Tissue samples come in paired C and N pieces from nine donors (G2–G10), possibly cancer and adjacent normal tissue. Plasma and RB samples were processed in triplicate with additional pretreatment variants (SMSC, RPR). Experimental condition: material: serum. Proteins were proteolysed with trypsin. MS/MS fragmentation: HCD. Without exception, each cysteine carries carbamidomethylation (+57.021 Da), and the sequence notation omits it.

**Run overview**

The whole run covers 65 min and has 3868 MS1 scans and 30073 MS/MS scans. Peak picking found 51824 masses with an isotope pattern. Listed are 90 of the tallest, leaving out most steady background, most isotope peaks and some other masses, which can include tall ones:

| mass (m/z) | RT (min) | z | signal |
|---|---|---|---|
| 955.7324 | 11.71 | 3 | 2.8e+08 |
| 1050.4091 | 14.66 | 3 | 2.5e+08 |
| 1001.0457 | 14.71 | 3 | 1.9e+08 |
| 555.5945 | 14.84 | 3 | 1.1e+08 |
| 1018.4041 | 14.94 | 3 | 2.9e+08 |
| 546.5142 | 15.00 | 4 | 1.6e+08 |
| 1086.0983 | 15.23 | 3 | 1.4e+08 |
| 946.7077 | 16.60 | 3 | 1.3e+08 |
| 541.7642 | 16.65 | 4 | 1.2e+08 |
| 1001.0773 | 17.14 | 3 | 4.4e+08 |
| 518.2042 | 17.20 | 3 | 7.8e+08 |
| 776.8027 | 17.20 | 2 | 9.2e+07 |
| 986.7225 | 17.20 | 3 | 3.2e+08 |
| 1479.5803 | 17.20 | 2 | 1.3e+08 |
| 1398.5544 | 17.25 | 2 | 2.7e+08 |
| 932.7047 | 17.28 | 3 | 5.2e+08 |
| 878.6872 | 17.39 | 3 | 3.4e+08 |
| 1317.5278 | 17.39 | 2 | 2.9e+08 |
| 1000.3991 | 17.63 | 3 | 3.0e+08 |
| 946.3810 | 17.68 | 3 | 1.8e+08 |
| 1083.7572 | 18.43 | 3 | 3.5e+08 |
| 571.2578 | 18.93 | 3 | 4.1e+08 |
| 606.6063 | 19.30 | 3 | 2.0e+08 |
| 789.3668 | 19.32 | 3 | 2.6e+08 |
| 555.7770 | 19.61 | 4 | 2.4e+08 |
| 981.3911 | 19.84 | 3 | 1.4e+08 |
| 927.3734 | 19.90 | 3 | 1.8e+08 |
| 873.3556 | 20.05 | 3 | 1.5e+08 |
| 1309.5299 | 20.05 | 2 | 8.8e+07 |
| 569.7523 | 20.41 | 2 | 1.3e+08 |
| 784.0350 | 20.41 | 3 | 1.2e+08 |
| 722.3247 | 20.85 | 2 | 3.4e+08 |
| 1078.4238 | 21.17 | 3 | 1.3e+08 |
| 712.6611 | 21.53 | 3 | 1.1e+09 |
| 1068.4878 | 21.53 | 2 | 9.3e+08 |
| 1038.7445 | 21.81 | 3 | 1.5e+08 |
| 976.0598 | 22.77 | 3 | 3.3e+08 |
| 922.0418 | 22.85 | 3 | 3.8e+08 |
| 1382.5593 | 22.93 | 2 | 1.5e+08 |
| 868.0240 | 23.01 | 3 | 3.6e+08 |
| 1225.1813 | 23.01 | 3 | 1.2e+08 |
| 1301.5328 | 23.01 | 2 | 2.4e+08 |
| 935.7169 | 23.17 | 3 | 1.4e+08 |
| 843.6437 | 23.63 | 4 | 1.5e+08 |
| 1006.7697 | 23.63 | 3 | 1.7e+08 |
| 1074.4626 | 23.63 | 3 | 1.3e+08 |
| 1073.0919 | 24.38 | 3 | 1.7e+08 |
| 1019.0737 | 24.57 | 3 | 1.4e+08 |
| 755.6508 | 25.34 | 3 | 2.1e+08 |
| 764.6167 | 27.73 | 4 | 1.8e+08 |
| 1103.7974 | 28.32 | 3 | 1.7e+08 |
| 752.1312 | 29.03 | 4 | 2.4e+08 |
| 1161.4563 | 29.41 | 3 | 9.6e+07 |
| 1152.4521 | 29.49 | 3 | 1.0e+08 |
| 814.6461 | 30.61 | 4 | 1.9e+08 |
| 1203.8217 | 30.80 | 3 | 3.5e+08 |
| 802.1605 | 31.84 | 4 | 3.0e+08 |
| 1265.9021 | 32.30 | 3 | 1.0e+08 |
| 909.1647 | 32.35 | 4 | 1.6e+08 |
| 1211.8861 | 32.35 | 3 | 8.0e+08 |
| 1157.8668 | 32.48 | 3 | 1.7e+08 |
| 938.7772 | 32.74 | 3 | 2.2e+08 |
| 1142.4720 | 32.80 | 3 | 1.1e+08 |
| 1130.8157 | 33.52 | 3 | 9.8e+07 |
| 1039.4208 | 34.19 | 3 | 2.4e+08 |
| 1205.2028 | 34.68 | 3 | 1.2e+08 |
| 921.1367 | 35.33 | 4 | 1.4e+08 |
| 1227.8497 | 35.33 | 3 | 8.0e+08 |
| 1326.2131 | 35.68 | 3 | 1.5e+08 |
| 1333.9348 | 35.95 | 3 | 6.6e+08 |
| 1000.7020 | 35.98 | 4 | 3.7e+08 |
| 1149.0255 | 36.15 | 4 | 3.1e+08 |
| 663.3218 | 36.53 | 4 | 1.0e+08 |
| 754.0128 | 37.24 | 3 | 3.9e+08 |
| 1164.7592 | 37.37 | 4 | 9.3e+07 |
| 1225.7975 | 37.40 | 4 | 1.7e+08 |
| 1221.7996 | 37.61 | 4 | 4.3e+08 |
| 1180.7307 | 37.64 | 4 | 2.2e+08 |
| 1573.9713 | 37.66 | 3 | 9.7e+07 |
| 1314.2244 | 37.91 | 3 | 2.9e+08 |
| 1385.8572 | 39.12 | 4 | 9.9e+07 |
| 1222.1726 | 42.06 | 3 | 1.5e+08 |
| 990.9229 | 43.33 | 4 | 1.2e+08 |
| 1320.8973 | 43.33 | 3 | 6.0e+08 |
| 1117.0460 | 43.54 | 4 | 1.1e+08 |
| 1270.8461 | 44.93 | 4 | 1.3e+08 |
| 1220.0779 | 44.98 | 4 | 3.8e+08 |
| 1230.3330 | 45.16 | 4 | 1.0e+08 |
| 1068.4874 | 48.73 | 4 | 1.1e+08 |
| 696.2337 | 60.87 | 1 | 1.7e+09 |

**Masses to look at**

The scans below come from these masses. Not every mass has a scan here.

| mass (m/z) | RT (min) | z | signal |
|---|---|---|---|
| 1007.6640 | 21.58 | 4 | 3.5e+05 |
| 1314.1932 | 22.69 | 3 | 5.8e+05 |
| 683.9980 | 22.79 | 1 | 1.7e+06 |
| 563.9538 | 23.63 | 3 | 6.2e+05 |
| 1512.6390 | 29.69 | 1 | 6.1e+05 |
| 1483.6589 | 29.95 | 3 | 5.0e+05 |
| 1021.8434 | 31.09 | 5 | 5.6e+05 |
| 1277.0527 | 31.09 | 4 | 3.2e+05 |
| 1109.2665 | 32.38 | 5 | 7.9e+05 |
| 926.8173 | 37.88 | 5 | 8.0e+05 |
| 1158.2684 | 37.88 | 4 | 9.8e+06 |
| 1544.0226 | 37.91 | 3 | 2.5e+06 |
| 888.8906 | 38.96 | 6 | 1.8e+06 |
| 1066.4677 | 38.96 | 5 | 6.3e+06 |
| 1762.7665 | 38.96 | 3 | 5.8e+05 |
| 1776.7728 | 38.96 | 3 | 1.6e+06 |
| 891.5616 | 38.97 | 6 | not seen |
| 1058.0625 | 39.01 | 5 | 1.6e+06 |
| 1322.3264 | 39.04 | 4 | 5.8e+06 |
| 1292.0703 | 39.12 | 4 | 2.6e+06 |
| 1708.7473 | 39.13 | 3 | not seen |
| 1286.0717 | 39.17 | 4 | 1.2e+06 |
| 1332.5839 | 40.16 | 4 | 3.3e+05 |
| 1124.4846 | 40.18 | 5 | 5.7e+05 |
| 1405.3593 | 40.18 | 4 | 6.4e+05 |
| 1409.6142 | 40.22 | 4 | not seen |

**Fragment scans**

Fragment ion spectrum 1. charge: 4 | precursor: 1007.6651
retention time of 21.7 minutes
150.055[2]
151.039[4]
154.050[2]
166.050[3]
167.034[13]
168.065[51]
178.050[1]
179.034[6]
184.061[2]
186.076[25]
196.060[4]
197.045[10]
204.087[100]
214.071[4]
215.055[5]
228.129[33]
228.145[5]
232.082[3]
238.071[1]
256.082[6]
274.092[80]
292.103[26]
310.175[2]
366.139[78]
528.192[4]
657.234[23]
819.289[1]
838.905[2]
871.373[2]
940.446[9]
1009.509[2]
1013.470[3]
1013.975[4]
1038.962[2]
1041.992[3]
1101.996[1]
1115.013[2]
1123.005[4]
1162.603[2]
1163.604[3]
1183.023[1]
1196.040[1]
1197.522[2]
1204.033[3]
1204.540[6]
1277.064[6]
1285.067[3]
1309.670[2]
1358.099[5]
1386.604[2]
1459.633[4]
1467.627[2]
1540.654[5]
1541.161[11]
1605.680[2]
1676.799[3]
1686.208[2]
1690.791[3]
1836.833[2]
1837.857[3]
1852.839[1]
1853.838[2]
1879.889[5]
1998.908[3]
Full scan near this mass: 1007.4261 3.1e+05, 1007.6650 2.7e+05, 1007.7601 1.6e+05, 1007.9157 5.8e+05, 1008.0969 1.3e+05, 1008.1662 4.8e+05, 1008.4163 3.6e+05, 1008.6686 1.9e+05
Rank 1: not identified

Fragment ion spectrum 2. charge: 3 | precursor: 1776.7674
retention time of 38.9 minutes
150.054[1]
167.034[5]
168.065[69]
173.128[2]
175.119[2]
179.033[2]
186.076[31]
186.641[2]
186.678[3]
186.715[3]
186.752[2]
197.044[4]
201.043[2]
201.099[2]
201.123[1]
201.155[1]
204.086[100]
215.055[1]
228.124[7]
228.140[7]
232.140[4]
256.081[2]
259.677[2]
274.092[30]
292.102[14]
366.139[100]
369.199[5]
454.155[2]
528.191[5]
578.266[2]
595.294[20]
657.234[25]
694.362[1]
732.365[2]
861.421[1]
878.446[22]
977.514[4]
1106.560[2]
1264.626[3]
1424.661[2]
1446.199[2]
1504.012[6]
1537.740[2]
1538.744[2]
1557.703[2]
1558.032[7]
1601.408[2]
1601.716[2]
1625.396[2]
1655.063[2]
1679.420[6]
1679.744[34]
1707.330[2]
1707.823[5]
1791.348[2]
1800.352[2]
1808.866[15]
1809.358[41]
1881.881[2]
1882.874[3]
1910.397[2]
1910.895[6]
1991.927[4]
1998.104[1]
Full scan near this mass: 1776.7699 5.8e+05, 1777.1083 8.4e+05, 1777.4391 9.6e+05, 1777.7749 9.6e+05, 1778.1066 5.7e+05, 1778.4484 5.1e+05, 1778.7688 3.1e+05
Rank 1: SLGNVNFTVSAEALESQELCGTEVPSVPEHGR with an N-glycan of about 1915 Da, composition not settled - 90%
Fragment ions: 175.119 -> y1+ +R; 232.140 -> y2+ +G; 369.199 -> y3+ +H; 595.294 -> y5+ +PE; 694.362 -> y6+ +V; 878.446 -> y8+ +PS; 977.514 -> y9+ +V; 1106.560 -> y10+ +E; 1264.626 -> y12+ +GT; 1424.661 -> y13+ +C; 1537.740 -> y14+ +L; 1881.881 -> y17+ +SQE; 201.123 -> b2+ +SL; 732.365 -> b7+; 578.266 -> y5-NH3+; 861.421 -> y8-NH3+; 173.128 -> a2+; 168.065 -> oxonium HexNAc-2H2O; 186.076 -> oxonium HexNAc-H2O; 204.086 -> oxonium HexNAc; 366.139 -> oxonium HexHexNAc; 528.191 -> oxonium Hex2HexNAc; 1808.866 -> Y1++; 1910.397 -> Y2++; 1538.744 -> y14+ iso1; 1809.358 -> Y1++ iso1; 1882.874 -> y17+ iso1; 1910.895 -> Y2++ iso1

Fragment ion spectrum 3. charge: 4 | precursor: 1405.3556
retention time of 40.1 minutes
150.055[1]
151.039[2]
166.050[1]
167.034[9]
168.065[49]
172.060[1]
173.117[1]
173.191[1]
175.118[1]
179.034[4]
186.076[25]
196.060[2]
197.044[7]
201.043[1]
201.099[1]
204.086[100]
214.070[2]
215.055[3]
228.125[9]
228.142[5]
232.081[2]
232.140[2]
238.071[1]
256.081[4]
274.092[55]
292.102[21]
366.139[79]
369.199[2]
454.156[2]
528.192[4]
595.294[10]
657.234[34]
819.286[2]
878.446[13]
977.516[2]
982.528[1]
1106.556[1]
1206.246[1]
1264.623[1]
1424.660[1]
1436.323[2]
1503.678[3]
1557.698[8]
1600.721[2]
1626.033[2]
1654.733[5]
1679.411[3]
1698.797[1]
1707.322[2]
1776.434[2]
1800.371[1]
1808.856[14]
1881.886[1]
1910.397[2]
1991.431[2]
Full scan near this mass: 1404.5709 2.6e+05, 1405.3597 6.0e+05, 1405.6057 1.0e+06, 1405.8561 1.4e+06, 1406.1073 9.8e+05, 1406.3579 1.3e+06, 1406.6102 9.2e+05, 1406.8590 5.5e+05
Rank 1: SLGNVNFTVSAEALESQELCGTEVPSVPEHGR, glycosylated (about 2205 Da of glycan, composition uncertain) - 90%
Fragment ions: 175.118 -> y1+ +R; 232.140 -> y2+ +G; 369.199 -> y3+ +H; 595.294 -> y5+ +PE; 878.446 -> y8+ +PSV; 977.516 -> y9+ +V; 1106.556 -> y10+ +E; 1264.623 -> y12+ +GT; 1424.660 -> y13+ +C; 1881.886 -> y17+; 168.065 -> oxonium HexNAc-2H2O; 186.076 -> oxonium HexNAc-H2O; 204.086 -> oxonium HexNAc; 274.092 -> oxonium NeuAc-H2O; 292.102 -> oxonium NeuAc; 366.139 -> oxonium HexHexNAc; 528.192 -> oxonium Hex2HexNAc; 657.234 -> oxonium HexHexNAcNeuAc; 1206.246 -> Y1+++; 1707.322 -> Y0++; 1808.856 -> Y1++; 1910.397 -> Y2++; 1991.431 -> Y3++

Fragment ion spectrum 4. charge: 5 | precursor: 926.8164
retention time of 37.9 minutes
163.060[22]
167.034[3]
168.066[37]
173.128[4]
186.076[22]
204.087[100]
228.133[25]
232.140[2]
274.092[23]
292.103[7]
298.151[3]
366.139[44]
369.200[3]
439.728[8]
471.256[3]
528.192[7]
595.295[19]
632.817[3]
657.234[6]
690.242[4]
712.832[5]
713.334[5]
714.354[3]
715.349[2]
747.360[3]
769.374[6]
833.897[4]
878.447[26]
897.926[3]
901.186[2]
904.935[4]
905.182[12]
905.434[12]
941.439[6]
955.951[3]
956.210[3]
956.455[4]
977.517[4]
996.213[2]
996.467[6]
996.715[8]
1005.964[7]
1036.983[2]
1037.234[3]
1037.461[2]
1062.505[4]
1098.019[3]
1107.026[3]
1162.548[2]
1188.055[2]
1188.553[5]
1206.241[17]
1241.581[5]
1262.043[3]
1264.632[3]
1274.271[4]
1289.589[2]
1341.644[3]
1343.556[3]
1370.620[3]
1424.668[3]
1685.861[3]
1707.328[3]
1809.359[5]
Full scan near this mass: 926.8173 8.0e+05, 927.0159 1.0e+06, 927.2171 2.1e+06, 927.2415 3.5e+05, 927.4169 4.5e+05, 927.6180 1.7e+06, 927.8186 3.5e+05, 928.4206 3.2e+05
Rank 1: SLGNVNFTVSAEALESQELCGTEVPSVPEHGR carrying about 1216 Da of N-glycan of unsettled composition - 90%
Fragment ions: 232.140 -> y2+ +GR; 369.200 -> y3+ +H; 595.295 -> y5+ +PE; 298.151 -> y5++; 878.447 -> y8+ +PSV; 439.728 -> y8++; 977.517 -> y9+ +V; 1264.632 -> y12+ +GTE; 632.817 -> y12++; 1424.668 -> y13+ +C; 712.832 -> y13++; 769.374 -> y14++ +L; 833.897 -> y15++ +E; 897.926 -> y16++ +Q; 941.439 -> y17++ +S; 1005.964 -> y18++ +E; 1062.505 -> y19++ +L; 1098.019 -> y20++ +A; 1162.548 -> y21++ +E; 1241.581 -> y23++ +SA; 1341.644 -> y25++ +TV; 471.256 -> b5+; 714.354 -> b7-H2O+; 173.128 -> a2+; 168.066 -> oxonium HexNAc-2H2O; 186.076 -> oxonium HexNAc-H2O; 204.087 -> oxonium HexNAc; 366.139 -> oxonium HexHexNAc; 528.192 -> oxonium Hex2HexNAc; 904.935 -> Y1++++; 996.213 -> Y3++++; 1206.241 -> Y1+++; 1707.328 -> Y0++; 713.334 -> y13++ iso1; 905.182 -> Y1++++ iso1; 905.434 -> Y1++++ iso2; 996.467 -> Y3++++ iso1; 996.715 -> Y3++++ iso2

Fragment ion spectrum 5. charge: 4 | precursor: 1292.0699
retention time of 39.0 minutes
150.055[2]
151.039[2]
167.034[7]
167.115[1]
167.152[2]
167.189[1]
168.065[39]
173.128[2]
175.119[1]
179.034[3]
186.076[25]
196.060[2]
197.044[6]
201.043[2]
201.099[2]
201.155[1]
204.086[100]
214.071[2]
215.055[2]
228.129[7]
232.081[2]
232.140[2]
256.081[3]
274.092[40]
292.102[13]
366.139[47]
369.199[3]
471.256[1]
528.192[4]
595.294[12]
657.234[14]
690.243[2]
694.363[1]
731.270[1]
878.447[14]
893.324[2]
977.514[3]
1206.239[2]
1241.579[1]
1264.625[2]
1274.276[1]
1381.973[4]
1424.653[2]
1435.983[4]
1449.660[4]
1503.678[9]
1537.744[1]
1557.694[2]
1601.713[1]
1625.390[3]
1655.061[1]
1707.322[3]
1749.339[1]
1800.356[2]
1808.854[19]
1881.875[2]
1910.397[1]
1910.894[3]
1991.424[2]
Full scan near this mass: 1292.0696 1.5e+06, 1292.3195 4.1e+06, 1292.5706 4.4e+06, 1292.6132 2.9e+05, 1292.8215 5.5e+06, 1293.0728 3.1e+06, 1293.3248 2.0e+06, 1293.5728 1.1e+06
Rank 1: SLGNVNFTVSAEALESQELCGTEVPSVPEHGR carrying about 1752 Da of N-glycan of unsettled composition - 90%
Fragment ions: 175.119 -> y1+ +R; 232.140 -> y2+ +G; 369.199 -> y3+ +H; 595.294 -> y5+ +PE; 694.363 -> y6+ +V; 878.447 -> y8+ +PS; 977.514 -> y9+ +V; 1264.625 -> y12+ +GTE; 1424.653 -> y13+ +C; 1537.744 -> y14+ +L; 1881.875 -> y17+ +SQE; 1241.579 -> y23++; 471.256 -> b5+; 173.128 -> a2+; 168.065 -> oxonium HexNAc-2H2O; 186.076 -> oxonium HexNAc-H2O; 204.086 -> oxonium HexNAc; 274.092 -> oxonium NeuAc-H2O; 292.102 -> oxonium NeuAc; 366.139 -> oxonium HexHexNAc; 528.192 -> oxonium Hex2HexNAc; 657.234 -> oxonium HexHexNAcNeuAc; 1206.239 -> Y1+++; 1381.973 -> Y4+++; 1435.983 -> Y5+++; 1707.322 -> Y0++; 1808.854 -> Y1++; 1910.397 -> Y2++; 1991.424 -> Y3++; 1910.894 -> Y2++ iso1

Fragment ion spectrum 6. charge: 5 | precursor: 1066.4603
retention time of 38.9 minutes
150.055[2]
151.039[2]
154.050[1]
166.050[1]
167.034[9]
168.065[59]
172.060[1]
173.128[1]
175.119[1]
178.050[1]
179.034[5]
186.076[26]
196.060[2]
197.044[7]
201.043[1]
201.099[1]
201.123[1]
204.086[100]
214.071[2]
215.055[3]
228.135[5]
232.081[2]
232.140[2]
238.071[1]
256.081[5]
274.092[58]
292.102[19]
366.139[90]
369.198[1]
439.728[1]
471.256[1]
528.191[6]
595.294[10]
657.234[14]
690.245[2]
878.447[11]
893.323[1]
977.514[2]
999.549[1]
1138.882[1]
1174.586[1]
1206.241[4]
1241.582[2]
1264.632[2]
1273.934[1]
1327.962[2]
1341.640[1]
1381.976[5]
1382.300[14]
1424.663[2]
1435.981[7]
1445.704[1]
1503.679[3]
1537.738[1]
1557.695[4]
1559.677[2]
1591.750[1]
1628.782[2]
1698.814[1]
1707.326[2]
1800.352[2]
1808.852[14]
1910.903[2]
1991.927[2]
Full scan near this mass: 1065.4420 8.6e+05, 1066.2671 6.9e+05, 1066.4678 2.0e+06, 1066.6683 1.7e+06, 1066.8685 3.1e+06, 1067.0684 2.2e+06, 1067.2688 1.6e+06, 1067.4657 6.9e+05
Rank 1: SLGNVN(HexNAc4Hex5NeuAc1)FTVSAEALESQELCGTEVPSVPEHGR at M+1 - 90%
Fragment ions: 175.119 -> y1+ +R; 232.140 -> y2+ +G; 369.198 -> y3+ +H; 595.294 -> y5+ +PE; 878.447 -> y8+ +PSV; 439.728 -> y8++; 977.514 -> y9+ +V; 1264.632 -> y12+ +GTE; 1424.663 -> y13+ +C; 1537.738 -> y14+ +L; 1241.582 -> y23++; 1341.640 -> y25++ +TV; 201.123 -> b2+ +SL; 471.256 -> b5+ +GNV; 1591.750 -> b30++; 173.128 -> a2+; 168.065 -> oxonium HexNAc-2H2O; 186.076 -> oxonium HexNAc-H2O; 204.086 -> oxonium HexNAc; 274.092 -> oxonium NeuAc-H2O; 292.102 -> oxonium NeuAc; 366.139 -> oxonium HexHexNAc; 528.191 -> oxonium Hex2HexNAc; 657.234 -> oxonium HexHexNAcNeuAc; 1206.241 -> Y1+++; 1273.934 -> Y2+++; 1327.962 -> Y3+++; 1381.976 -> Y4+++; 1435.981 -> Y5+++; 1707.326 -> Y0++; 1808.852 -> Y1++; 1382.300 -> Y4+++ iso1

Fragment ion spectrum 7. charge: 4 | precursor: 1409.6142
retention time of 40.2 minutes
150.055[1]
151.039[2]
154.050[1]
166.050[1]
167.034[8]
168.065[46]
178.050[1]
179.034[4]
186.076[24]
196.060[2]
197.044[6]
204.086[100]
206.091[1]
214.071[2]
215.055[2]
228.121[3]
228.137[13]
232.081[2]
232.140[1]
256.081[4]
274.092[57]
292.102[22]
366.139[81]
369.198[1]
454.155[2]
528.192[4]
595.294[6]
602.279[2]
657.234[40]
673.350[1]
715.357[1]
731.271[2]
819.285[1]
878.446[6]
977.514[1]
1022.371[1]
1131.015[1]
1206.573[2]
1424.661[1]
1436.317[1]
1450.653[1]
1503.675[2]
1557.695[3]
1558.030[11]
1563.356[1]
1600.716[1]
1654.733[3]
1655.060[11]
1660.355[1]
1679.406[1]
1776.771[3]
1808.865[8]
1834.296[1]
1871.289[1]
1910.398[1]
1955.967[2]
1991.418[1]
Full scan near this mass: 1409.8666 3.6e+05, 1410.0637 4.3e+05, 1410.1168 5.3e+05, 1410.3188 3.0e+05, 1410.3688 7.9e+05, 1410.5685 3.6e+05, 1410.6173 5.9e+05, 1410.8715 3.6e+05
Rank 1: unidentified

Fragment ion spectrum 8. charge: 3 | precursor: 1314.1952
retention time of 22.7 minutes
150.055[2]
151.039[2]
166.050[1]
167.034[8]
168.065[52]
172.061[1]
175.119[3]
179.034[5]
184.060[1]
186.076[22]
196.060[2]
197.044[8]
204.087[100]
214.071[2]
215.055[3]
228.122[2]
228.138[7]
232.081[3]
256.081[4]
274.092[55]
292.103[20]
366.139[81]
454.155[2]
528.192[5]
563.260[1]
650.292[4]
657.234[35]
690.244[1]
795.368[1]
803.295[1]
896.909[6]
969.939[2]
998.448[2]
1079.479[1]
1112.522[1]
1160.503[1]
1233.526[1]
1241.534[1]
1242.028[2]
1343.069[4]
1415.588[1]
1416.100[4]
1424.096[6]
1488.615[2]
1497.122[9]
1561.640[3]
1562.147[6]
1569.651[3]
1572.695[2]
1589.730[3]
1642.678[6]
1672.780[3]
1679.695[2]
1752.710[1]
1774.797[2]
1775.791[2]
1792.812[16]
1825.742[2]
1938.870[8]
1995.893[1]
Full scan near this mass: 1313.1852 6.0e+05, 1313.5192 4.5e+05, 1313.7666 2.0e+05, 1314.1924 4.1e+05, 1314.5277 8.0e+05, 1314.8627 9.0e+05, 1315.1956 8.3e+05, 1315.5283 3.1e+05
Rank 1: LQNNENN(HexNAc4Hex5Fuc1NeuAc2)ISCVER - 90%
Fragment ions: 175.119 -> y1+ +R; 563.260 -> y4+ +CVE; 650.292 -> y5+ +S; 168.065 -> oxonium HexNAc-2H2O; 186.076 -> oxonium HexNAc-H2O; 204.087 -> oxonium HexNAc; 274.092 -> oxonium NeuAc-H2O; 292.103 -> oxonium NeuAc; 366.139 -> oxonium HexHexNAc; 528.192 -> oxonium Hex2HexNAc; 657.234 -> oxonium HexHexNAcNeuAc; 795.368 -> Y0++; 896.909 -> Y1++; 969.939 -> Y1+Fuc++; 998.448 -> Y2++; 1079.479 -> Y3++; 1160.503 -> Y4++; 1241.534 -> Y5++; 1589.730 -> Y0+; 1792.812 -> Y1+; 1938.870 -> Y1+Fuc+; 1995.893 -> Y2+; 1242.028 -> Y5++ iso1

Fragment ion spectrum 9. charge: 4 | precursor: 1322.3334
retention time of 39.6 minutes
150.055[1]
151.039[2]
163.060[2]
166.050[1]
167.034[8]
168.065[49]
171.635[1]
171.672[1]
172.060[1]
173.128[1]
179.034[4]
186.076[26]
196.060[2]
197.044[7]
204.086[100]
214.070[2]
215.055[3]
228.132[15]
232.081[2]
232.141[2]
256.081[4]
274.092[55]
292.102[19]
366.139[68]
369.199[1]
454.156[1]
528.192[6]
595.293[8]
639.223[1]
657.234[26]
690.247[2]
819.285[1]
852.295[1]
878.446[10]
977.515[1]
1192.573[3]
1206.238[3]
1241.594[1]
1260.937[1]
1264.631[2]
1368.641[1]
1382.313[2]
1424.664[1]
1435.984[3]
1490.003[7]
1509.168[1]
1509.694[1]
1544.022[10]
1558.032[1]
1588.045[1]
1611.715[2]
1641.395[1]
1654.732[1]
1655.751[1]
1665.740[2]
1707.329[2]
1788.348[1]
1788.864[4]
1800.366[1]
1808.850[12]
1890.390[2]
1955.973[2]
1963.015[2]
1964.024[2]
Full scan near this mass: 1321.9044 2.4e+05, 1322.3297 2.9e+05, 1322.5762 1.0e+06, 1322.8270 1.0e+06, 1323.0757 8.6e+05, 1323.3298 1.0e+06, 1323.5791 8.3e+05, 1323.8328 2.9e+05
Rank 1: SLGNVNFTVSAEALESQELCGTEVPSVPEHGR, glycosylated (about 1873 Da of glycan, composition uncertain) - 90%
Fragment ions: 232.141 -> y2+ +GR; 369.199 -> y3+ +H; 595.293 -> y5+ +PE; 878.446 -> y8+ +PSV; 977.515 -> y9+ +V; 1264.631 -> y12+ +GTE; 1424.664 -> y13+ +C; 1241.594 -> y23++; 173.128 -> a2+; 168.065 -> oxonium HexNAc-2H2O; 186.076 -> oxonium HexNAc-H2O; 204.086 -> oxonium HexNAc; 274.092 -> oxonium NeuAc-H2O; 292.102 -> oxonium NeuAc; 366.139 -> oxonium HexHexNAc; 528.192 -> oxonium Hex2HexNAc; 657.234 -> oxonium HexHexNAcNeuAc; 1206.238 -> Y1+++; 1435.984 -> Y5+++; 1707.329 -> Y0++; 1808.850 -> Y1++

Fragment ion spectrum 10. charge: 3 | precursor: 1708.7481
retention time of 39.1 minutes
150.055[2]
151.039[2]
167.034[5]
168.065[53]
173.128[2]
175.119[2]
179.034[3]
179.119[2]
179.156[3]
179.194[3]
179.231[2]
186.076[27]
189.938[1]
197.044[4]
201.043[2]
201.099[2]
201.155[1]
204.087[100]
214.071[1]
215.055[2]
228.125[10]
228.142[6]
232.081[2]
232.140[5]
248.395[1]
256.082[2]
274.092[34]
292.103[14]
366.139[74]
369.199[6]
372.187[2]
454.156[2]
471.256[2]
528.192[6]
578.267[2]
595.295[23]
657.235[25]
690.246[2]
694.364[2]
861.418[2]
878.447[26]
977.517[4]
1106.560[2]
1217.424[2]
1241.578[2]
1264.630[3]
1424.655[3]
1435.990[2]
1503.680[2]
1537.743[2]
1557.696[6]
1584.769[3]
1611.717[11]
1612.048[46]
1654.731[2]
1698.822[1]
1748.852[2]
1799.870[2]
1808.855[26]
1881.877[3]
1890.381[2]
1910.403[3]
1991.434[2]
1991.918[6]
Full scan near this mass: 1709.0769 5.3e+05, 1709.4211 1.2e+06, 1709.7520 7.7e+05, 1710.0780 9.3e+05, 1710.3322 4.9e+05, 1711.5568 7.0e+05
Rank 1: SLGNVNFTVSAEALESQELCGTEVPSVPEHGR with an N-glycan of about 1711 Da, composition not settled - 90%
Fragment ions: 175.119 -> y1+ +R; 232.140 -> y2+ +G; 369.199 -> y3+ +H; 595.295 -> y5+ +PE; 694.364 -> y6+ +V; 878.447 -> y8+ +PS; 977.517 -> y9+ +V; 1106.560 -> y10+ +E; 1264.630 -> y12+ +GT; 1424.655 -> y13+ +C; 1537.743 -> y14+ +L; 1881.877 -> y17+ +SQE; 1241.578 -> y23++; 372.187 -> b4+; 471.256 -> b5+ +V; 578.267 -> y5-NH3+; 861.418 -> y8-NH3+; 173.128 -> a2+; 168.065 -> oxonium HexNAc-2H2O; 186.076 -> oxonium HexNAc-H2O; 204.087 -> oxonium HexNAc; 274.092 -> oxonium NeuAc-H2O; 292.103 -> oxonium NeuAc; 366.139 -> oxonium HexHexNAc; 528.192 -> oxonium Hex2HexNAc; 657.235 -> oxonium HexHexNAcNeuAc; 1435.990 -> Y5+++; 1808.855 -> Y1++; 1910.403 -> Y2++; 1991.434 -> Y3++

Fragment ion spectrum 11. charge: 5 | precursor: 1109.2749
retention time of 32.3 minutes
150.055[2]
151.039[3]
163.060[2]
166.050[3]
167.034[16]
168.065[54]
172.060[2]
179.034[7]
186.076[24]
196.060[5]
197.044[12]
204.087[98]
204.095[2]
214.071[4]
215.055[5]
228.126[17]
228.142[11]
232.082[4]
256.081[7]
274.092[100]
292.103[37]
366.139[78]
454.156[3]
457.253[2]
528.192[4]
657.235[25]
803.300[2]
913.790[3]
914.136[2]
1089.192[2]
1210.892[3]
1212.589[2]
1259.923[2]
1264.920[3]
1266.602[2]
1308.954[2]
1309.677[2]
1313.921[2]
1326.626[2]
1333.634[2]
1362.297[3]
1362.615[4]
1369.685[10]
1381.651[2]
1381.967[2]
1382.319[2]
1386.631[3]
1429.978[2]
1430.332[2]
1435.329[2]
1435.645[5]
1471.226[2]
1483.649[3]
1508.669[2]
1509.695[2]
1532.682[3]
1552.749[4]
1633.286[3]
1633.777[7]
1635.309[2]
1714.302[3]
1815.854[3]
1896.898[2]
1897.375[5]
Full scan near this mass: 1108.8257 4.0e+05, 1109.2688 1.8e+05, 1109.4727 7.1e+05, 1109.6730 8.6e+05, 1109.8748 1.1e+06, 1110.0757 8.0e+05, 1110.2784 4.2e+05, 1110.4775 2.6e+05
Rank 1: not identified

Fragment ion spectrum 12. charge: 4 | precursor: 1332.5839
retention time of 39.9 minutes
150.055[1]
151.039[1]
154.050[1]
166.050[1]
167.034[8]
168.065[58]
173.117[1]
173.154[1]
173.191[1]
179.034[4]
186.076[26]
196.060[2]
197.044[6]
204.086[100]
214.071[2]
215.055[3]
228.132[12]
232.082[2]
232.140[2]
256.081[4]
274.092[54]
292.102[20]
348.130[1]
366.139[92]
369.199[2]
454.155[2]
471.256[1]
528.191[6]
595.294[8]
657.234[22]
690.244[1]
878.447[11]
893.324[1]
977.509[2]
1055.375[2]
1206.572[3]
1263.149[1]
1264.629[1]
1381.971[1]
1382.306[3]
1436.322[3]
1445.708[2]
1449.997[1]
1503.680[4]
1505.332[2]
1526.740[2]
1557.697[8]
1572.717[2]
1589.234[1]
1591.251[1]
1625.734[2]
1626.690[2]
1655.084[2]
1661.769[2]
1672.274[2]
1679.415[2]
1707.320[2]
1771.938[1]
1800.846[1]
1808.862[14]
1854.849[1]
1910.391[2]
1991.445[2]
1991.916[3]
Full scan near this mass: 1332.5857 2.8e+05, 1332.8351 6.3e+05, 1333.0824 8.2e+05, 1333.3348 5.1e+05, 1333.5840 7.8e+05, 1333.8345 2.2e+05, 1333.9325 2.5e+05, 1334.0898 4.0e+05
Rank 1: SLGNVNFTVSAEALESQELCGTEVPSVPEHGR with an N-glycan of about 1914 Da, composition not settled - 90%
Fragment ions: 232.140 -> y2+ +GR; 369.199 -> y3+ +H; 595.294 -> y5+ +PE; 878.447 -> y8+ +PSV; 977.509 -> y9+ +V; 1264.629 -> y12+ +GTE; 471.256 -> b5+; 168.065 -> oxonium HexNAc-2H2O; 186.076 -> oxonium HexNAc-H2O; 204.086 -> oxonium HexNAc; 274.092 -> oxonium NeuAc-H2O; 292.102 -> oxonium NeuAc; 366.139 -> oxonium HexHexNAc; 528.191 -> oxonium Hex2HexNAc; 657.234 -> oxonium HexHexNAcNeuAc; 1381.971 -> Y4+++; 1707.320 -> Y0++; 1808.862 -> Y1++; 1910.391 -> Y2++; 1382.306 -> Y4+++ iso1

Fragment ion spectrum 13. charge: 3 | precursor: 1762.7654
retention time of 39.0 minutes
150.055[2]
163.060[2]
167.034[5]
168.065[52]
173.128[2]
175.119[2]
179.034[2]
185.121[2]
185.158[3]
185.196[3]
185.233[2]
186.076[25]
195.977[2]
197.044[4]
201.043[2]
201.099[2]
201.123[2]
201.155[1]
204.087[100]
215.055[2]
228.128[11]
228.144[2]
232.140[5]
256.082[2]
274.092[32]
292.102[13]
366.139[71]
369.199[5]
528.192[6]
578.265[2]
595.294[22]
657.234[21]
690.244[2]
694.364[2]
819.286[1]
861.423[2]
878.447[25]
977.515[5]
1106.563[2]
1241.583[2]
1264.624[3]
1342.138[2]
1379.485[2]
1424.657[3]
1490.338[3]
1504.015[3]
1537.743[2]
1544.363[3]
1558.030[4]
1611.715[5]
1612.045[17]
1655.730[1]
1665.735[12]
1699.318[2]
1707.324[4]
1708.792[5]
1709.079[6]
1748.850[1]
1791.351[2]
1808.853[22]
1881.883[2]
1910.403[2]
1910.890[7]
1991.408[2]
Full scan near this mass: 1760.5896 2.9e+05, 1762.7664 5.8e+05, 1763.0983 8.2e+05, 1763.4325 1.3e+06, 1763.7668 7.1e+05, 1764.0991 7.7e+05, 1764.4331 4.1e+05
Rank 1: SLGNVNFTVSAEALESQELCGTEVPSVPEHGR with an N-glycan of about 1873 Da, composition not settled - 90%
Fragment ions: 175.119 -> y1+ +R; 232.140 -> y2+ +G; 369.199 -> y3+ +H; 595.294 -> y5+ +PE; 694.364 -> y6+ +V; 878.447 -> y8+ +PS; 977.515 -> y9+ +V; 1106.563 -> y10+ +E; 1264.624 -> y12+ +GT; 1424.657 -> y13+ +C; 1537.743 -> y14+ +L; 1881.883 -> y17+ +SQE; 1241.583 -> y23++; 201.123 -> b2+ +SL; 578.265 -> y5-NH3+; 861.423 -> y8-NH3+; 173.128 -> a2+; 168.065 -> oxonium HexNAc-2H2O; 186.076 -> oxonium HexNAc-H2O; 204.087 -> oxonium HexNAc; 274.092 -> oxonium NeuAc-H2O; 292.102 -> oxonium NeuAc; 366.139 -> oxonium HexHexNAc; 528.192 -> oxonium Hex2HexNAc; 657.234 -> oxonium HexHexNAcNeuAc; 1707.324 -> Y0++; 1808.853 -> Y1++; 1910.403 -> Y2++; 1991.408 -> Y3++; 1910.890 -> Y2++ iso1

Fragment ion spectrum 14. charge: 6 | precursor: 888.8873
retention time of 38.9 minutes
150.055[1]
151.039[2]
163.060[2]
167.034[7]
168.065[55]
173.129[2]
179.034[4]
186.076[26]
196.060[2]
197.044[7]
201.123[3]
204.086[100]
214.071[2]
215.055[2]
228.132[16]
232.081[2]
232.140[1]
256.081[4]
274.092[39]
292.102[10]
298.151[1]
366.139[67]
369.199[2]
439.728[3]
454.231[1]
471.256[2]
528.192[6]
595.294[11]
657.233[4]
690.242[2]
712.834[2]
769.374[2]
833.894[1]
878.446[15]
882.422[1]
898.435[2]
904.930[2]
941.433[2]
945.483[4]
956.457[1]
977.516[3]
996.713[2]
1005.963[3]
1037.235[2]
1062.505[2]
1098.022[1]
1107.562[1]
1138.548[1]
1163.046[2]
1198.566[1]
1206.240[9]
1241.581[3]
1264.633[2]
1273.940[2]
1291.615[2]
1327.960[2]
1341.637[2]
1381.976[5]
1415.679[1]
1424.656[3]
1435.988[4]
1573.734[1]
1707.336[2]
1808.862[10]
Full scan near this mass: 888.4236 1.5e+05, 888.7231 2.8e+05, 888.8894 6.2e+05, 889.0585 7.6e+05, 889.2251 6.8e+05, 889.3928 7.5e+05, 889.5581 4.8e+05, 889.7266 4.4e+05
Rank 1: SLGNVNFTVSAEALESQELCGTEVPSVPEHGR with an N-glycan of about 1915 Da, composition not settled - 90%
Fragment ions: 232.140 -> y2+ +GR; 369.199 -> y3+ +H; 595.294 -> y5+ +PE; 298.151 -> y5++; 878.446 -> y8+ +PSV; 439.728 -> y8++; 977.516 -> y9+ +V; 1264.633 -> y12+ +GTE; 1424.656 -> y13+ +C; 712.834 -> y13++; 769.374 -> y14++ +L; 833.894 -> y15++ +E; 941.433 -> y17++ +SQ; 1005.963 -> y18++ +E; 1062.505 -> y19++ +L; 1098.022 -> y20++ +A; 1241.581 -> y23++ +SAE; 1341.637 -> y25++ +TV; 201.123 -> b2+ +SL; 471.256 -> b5+ +GNV; 454.231 -> b5-NH3+; 173.129 -> a2+; 168.065 -> oxonium HexNAc-2H2O; 186.076 -> oxonium HexNAc-H2O; 204.086 -> oxonium HexNAc; 366.139 -> oxonium HexHexNAc; 528.192 -> oxonium Hex2HexNAc; 904.930 -> Y1++++; 1138.548 -> Y0+++; 1206.240 -> Y1+++; 1273.940 -> Y2+++; 1327.960 -> Y3+++; 1381.976 -> Y4+++; 1435.988 -> Y5+++; 1808.862 -> Y1++

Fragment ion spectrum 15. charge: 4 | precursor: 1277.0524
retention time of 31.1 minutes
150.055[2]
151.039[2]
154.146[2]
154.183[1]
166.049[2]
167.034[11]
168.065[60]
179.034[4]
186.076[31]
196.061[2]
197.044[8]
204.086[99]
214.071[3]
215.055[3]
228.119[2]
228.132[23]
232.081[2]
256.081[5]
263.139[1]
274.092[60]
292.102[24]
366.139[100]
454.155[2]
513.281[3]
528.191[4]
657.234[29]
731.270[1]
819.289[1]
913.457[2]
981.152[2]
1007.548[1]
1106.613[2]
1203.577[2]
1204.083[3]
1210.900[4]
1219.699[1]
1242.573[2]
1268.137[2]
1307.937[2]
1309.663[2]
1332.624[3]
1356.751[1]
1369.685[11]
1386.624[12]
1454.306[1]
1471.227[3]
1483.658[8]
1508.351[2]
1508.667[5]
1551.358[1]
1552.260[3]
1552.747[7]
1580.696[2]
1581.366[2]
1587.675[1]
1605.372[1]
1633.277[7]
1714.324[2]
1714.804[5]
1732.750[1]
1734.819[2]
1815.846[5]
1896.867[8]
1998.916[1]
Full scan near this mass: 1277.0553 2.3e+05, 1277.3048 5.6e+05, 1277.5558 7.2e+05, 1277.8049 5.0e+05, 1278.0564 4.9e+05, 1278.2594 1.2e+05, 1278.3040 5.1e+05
Rank 1: VYIHPFHLVIHN(HexNAc5Hex6NeuAc2)ESTCEQLAK - 90%
Fragment ions: 263.139 -> b2+ +VY; 513.281 -> b4+ +IH; 1007.548 -> b8+; 1106.613 -> b9+ +V; 1219.699 -> b10+ +I; 1356.751 -> b11+ +H; 168.065 -> oxonium HexNAc-2H2O; 186.076 -> oxonium HexNAc-H2O; 204.086 -> oxonium HexNAc; 274.092 -> oxonium NeuAc-H2O; 292.102 -> oxonium NeuAc; 366.139 -> oxonium HexHexNAc; 528.191 -> oxonium Hex2HexNAc; 657.234 -> oxonium HexHexNAcNeuAc; 913.457 -> Y1+++; 981.152 -> Y2+++; 1268.137 -> Y0++; 1369.685 -> Y1++; 1471.227 -> Y2++; 1552.260 -> Y3++; 1633.277 -> Y4++

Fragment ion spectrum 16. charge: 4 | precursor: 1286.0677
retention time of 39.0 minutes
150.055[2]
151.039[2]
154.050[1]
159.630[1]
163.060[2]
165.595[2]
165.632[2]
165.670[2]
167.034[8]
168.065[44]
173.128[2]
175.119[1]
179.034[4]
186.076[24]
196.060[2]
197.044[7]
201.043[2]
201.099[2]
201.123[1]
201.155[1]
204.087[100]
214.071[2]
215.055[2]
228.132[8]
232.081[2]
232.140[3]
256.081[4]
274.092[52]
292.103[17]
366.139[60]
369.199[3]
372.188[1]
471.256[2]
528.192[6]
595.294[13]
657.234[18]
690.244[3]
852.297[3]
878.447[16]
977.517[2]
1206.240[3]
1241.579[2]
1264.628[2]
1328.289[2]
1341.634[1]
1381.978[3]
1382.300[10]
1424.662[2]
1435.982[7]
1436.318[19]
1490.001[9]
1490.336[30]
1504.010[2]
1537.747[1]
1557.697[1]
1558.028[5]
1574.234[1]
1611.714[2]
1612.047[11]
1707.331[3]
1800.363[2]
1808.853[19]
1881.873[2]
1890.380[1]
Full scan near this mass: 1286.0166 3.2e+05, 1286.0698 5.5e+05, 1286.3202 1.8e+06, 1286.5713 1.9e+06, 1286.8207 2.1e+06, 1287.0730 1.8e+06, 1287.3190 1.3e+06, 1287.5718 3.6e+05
Rank 1: SLGNVNFTVSAEALESQELCGTEVPSVPEHGR, glycosylated (about 1728 Da of glycan, composition uncertain) - 90%
Fragment ions: 175.119 -> y1+ +R; 232.140 -> y2+ +G; 369.199 -> y3+ +H; 595.294 -> y5+ +PE; 878.447 -> y8+ +PSV; 977.517 -> y9+ +V; 1264.628 -> y12+ +GTE; 1424.662 -> y13+ +C; 1537.747 -> y14+ +L; 1881.873 -> y17+ +SQE; 1241.579 -> y23++; 1341.634 -> y25++ +TV; 201.123 -> b2+ +SL; 372.188 -> b4+ +GN; 471.256 -> b5+ +V; 173.128 -> a2+; 168.065 -> oxonium HexNAc-2H2O; 186.076 -> oxonium HexNAc-H2O; 204.087 -> oxonium HexNAc; 366.139 -> oxonium HexHexNAc; 528.192 -> oxonium Hex2HexNAc; 1206.240 -> Y1+++; 1381.978 -> Y4+++; 1435.982 -> Y5+++; 1707.331 -> Y0++; 1808.853 -> Y1++; 1436.318 -> Y5+++ iso1

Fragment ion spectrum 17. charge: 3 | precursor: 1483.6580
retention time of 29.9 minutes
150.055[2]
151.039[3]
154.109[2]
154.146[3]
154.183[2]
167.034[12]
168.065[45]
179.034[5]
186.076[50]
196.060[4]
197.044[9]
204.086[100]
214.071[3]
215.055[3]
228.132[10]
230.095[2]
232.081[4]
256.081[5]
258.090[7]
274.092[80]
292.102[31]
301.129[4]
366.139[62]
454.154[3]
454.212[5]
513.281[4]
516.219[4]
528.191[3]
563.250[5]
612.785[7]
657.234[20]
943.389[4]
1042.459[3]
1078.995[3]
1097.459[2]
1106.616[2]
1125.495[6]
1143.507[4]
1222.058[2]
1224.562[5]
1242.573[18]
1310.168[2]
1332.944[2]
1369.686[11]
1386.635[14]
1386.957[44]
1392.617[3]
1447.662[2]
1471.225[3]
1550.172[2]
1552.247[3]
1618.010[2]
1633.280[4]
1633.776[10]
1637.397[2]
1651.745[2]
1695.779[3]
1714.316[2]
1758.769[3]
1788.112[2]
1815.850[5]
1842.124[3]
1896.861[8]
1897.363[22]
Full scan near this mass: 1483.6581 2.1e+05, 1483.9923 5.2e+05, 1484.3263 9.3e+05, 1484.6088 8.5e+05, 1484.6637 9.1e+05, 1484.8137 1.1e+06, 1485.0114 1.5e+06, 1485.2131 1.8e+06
Rank 1: unknown

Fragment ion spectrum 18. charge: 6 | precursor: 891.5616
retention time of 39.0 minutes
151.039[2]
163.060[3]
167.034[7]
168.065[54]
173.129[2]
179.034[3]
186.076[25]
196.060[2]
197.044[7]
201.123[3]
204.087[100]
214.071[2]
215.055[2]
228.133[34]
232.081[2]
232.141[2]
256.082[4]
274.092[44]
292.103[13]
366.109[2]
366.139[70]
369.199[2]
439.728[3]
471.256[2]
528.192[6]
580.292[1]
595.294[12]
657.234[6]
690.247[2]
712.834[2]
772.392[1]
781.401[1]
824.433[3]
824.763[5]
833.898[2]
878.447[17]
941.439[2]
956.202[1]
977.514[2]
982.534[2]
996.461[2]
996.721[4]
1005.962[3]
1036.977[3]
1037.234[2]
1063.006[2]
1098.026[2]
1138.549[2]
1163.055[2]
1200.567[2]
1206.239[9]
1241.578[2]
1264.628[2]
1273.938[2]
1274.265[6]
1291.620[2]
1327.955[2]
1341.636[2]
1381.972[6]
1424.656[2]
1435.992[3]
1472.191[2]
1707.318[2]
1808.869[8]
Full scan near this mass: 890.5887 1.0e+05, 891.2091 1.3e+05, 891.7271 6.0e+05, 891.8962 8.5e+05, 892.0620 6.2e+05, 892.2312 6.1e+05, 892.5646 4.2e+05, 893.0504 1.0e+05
Rank 1: SLGNVNFTVSAEALESQELCGTEVPSVPEHGR with an N-glycan of about 1931 Da, composition not settled - 90%
Fragment ions: 232.141 -> y2+ +GR; 369.199 -> y3+ +H; 595.294 -> y5+ +PE; 781.401 -> y7+ +SV; 878.447 -> y8+ +P; 439.728 -> y8++; 977.514 -> y9+ +V; 1264.628 -> y12+ +GTE; 1424.656 -> y13+ +C; 712.834 -> y13++; 833.898 -> y15++ +EL; 941.439 -> y17++ +SQ; 1005.962 -> y18++ +E; 1098.026 -> y20++ +AL; 1241.578 -> y23++ +SAE; 1341.636 -> y25++ +TV; 1472.191 -> y27++ +NF; 201.123 -> b2+ +SL; 471.256 -> b5+ +GNV; 173.129 -> a2+; 168.065 -> oxonium HexNAc-2H2O; 186.076 -> oxonium HexNAc-H2O; 204.087 -> oxonium HexNAc; 366.139 -> oxonium HexHexNAc; 528.192 -> oxonium Hex2HexNAc; 1138.549 -> Y0+++; 1206.239 -> Y1+++; 1273.938 -> Y2+++; 1327.955 -> Y3+++; 1381.972 -> Y4+++; 1435.992 -> Y5+++; 1707.318 -> Y0++; 1808.869 -> Y1++; 1274.265 -> Y2+++ iso1

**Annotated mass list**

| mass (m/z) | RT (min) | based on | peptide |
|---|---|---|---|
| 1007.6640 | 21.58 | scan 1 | no label |
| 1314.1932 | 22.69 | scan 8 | LQNNENN(HexNAc4Hex5Fuc1NeuAc2)ISCVER |
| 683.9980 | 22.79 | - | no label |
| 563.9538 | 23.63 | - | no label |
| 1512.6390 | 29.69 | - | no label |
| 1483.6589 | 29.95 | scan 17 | no label |
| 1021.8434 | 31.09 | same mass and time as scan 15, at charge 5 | VYIHPFHLVIHN(HexNAc5Hex6NeuAc2)ESTCEQLAK |
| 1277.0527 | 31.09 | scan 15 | VYIHPFHLVIHN(HexNAc5Hex6NeuAc2)ESTCEQLAK |
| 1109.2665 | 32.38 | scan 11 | no label |
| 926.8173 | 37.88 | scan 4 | SLGNVNFTVSAEALESQELCGTEVPSVPEHGR, glycosylated (about 1216 Da of glycan, composition uncertain) |
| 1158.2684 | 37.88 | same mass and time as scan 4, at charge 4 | SLGNVNFTVSAEALESQELCGTEVPSVPEHGR carrying about 1216 Da of N-glycan of unsettled composition |
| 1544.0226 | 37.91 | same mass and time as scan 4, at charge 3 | SLGNVNFTVSAEALESQELCGTEVPSVPEHGR, glycosylated (about 1216 Da of glycan, composition uncertain) |
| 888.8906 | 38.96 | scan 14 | SLGNVNFTVSAEALESQELCGTEVPSVPEHGR carrying about 1915 Da of N-glycan of unsettled composition |
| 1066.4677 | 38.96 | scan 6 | SLGNVN(HexNAc4Hex5NeuAc1)FTVSAEALESQELCGTEVPSVPEHGR at M+1 |
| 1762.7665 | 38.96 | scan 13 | SLGNVNFTVSAEALESQELCGTEVPSVPEHGR carrying about 1873 Da of N-glycan of unsettled composition |
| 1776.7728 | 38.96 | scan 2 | SLGNVNFTVSAEALESQELCGTEVPSVPEHGR carrying about 1915 Da of N-glycan of unsettled composition |
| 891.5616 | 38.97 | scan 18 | SLGNVNFTVSAEALESQELCGTEVPSVPEHGR, glycosylated (about 1931 Da of glycan, composition uncertain) |
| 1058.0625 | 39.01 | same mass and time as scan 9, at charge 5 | SLGNVNFTVSAEALESQELCGTEVPSVPEHGR with an N-glycan of about 1873 Da, composition not settled |
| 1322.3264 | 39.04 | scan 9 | SLGNVNFTVSAEALESQELCGTEVPSVPEHGR plus an N-glycan near 1873 Da; its composition is open |
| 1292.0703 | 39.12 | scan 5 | SLGNVNFTVSAEALESQELCGTEVPSVPEHGR carrying about 1752 Da of N-glycan of unsettled composition |
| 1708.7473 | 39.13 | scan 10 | SLGNVNFTVSAEALESQELCGTEVPSVPEHGR with an N-glycan of about 1711 Da, composition not settled |
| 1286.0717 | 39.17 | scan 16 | SLGNVNFTVSAEALESQELCGTEVPSVPEHGR plus an N-glycan near 1728 Da; its composition is open |
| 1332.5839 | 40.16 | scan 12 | SLGNVNFTVSAEALESQELCGTEVPSVPEHGR plus an N-glycan near 1914 Da; its composition is open |
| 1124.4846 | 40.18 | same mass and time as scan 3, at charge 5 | SLGNVNFTVSAEALESQELCGTEVPSVPEHGR carrying about 2205 Da of N-glycan of unsettled composition |
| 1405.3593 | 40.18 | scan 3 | SLGNVNFTVSAEALESQELCGTEVPSVPEHGR, glycosylated (about 2205 Da of glycan, composition uncertain) |
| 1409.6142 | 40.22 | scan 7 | no label |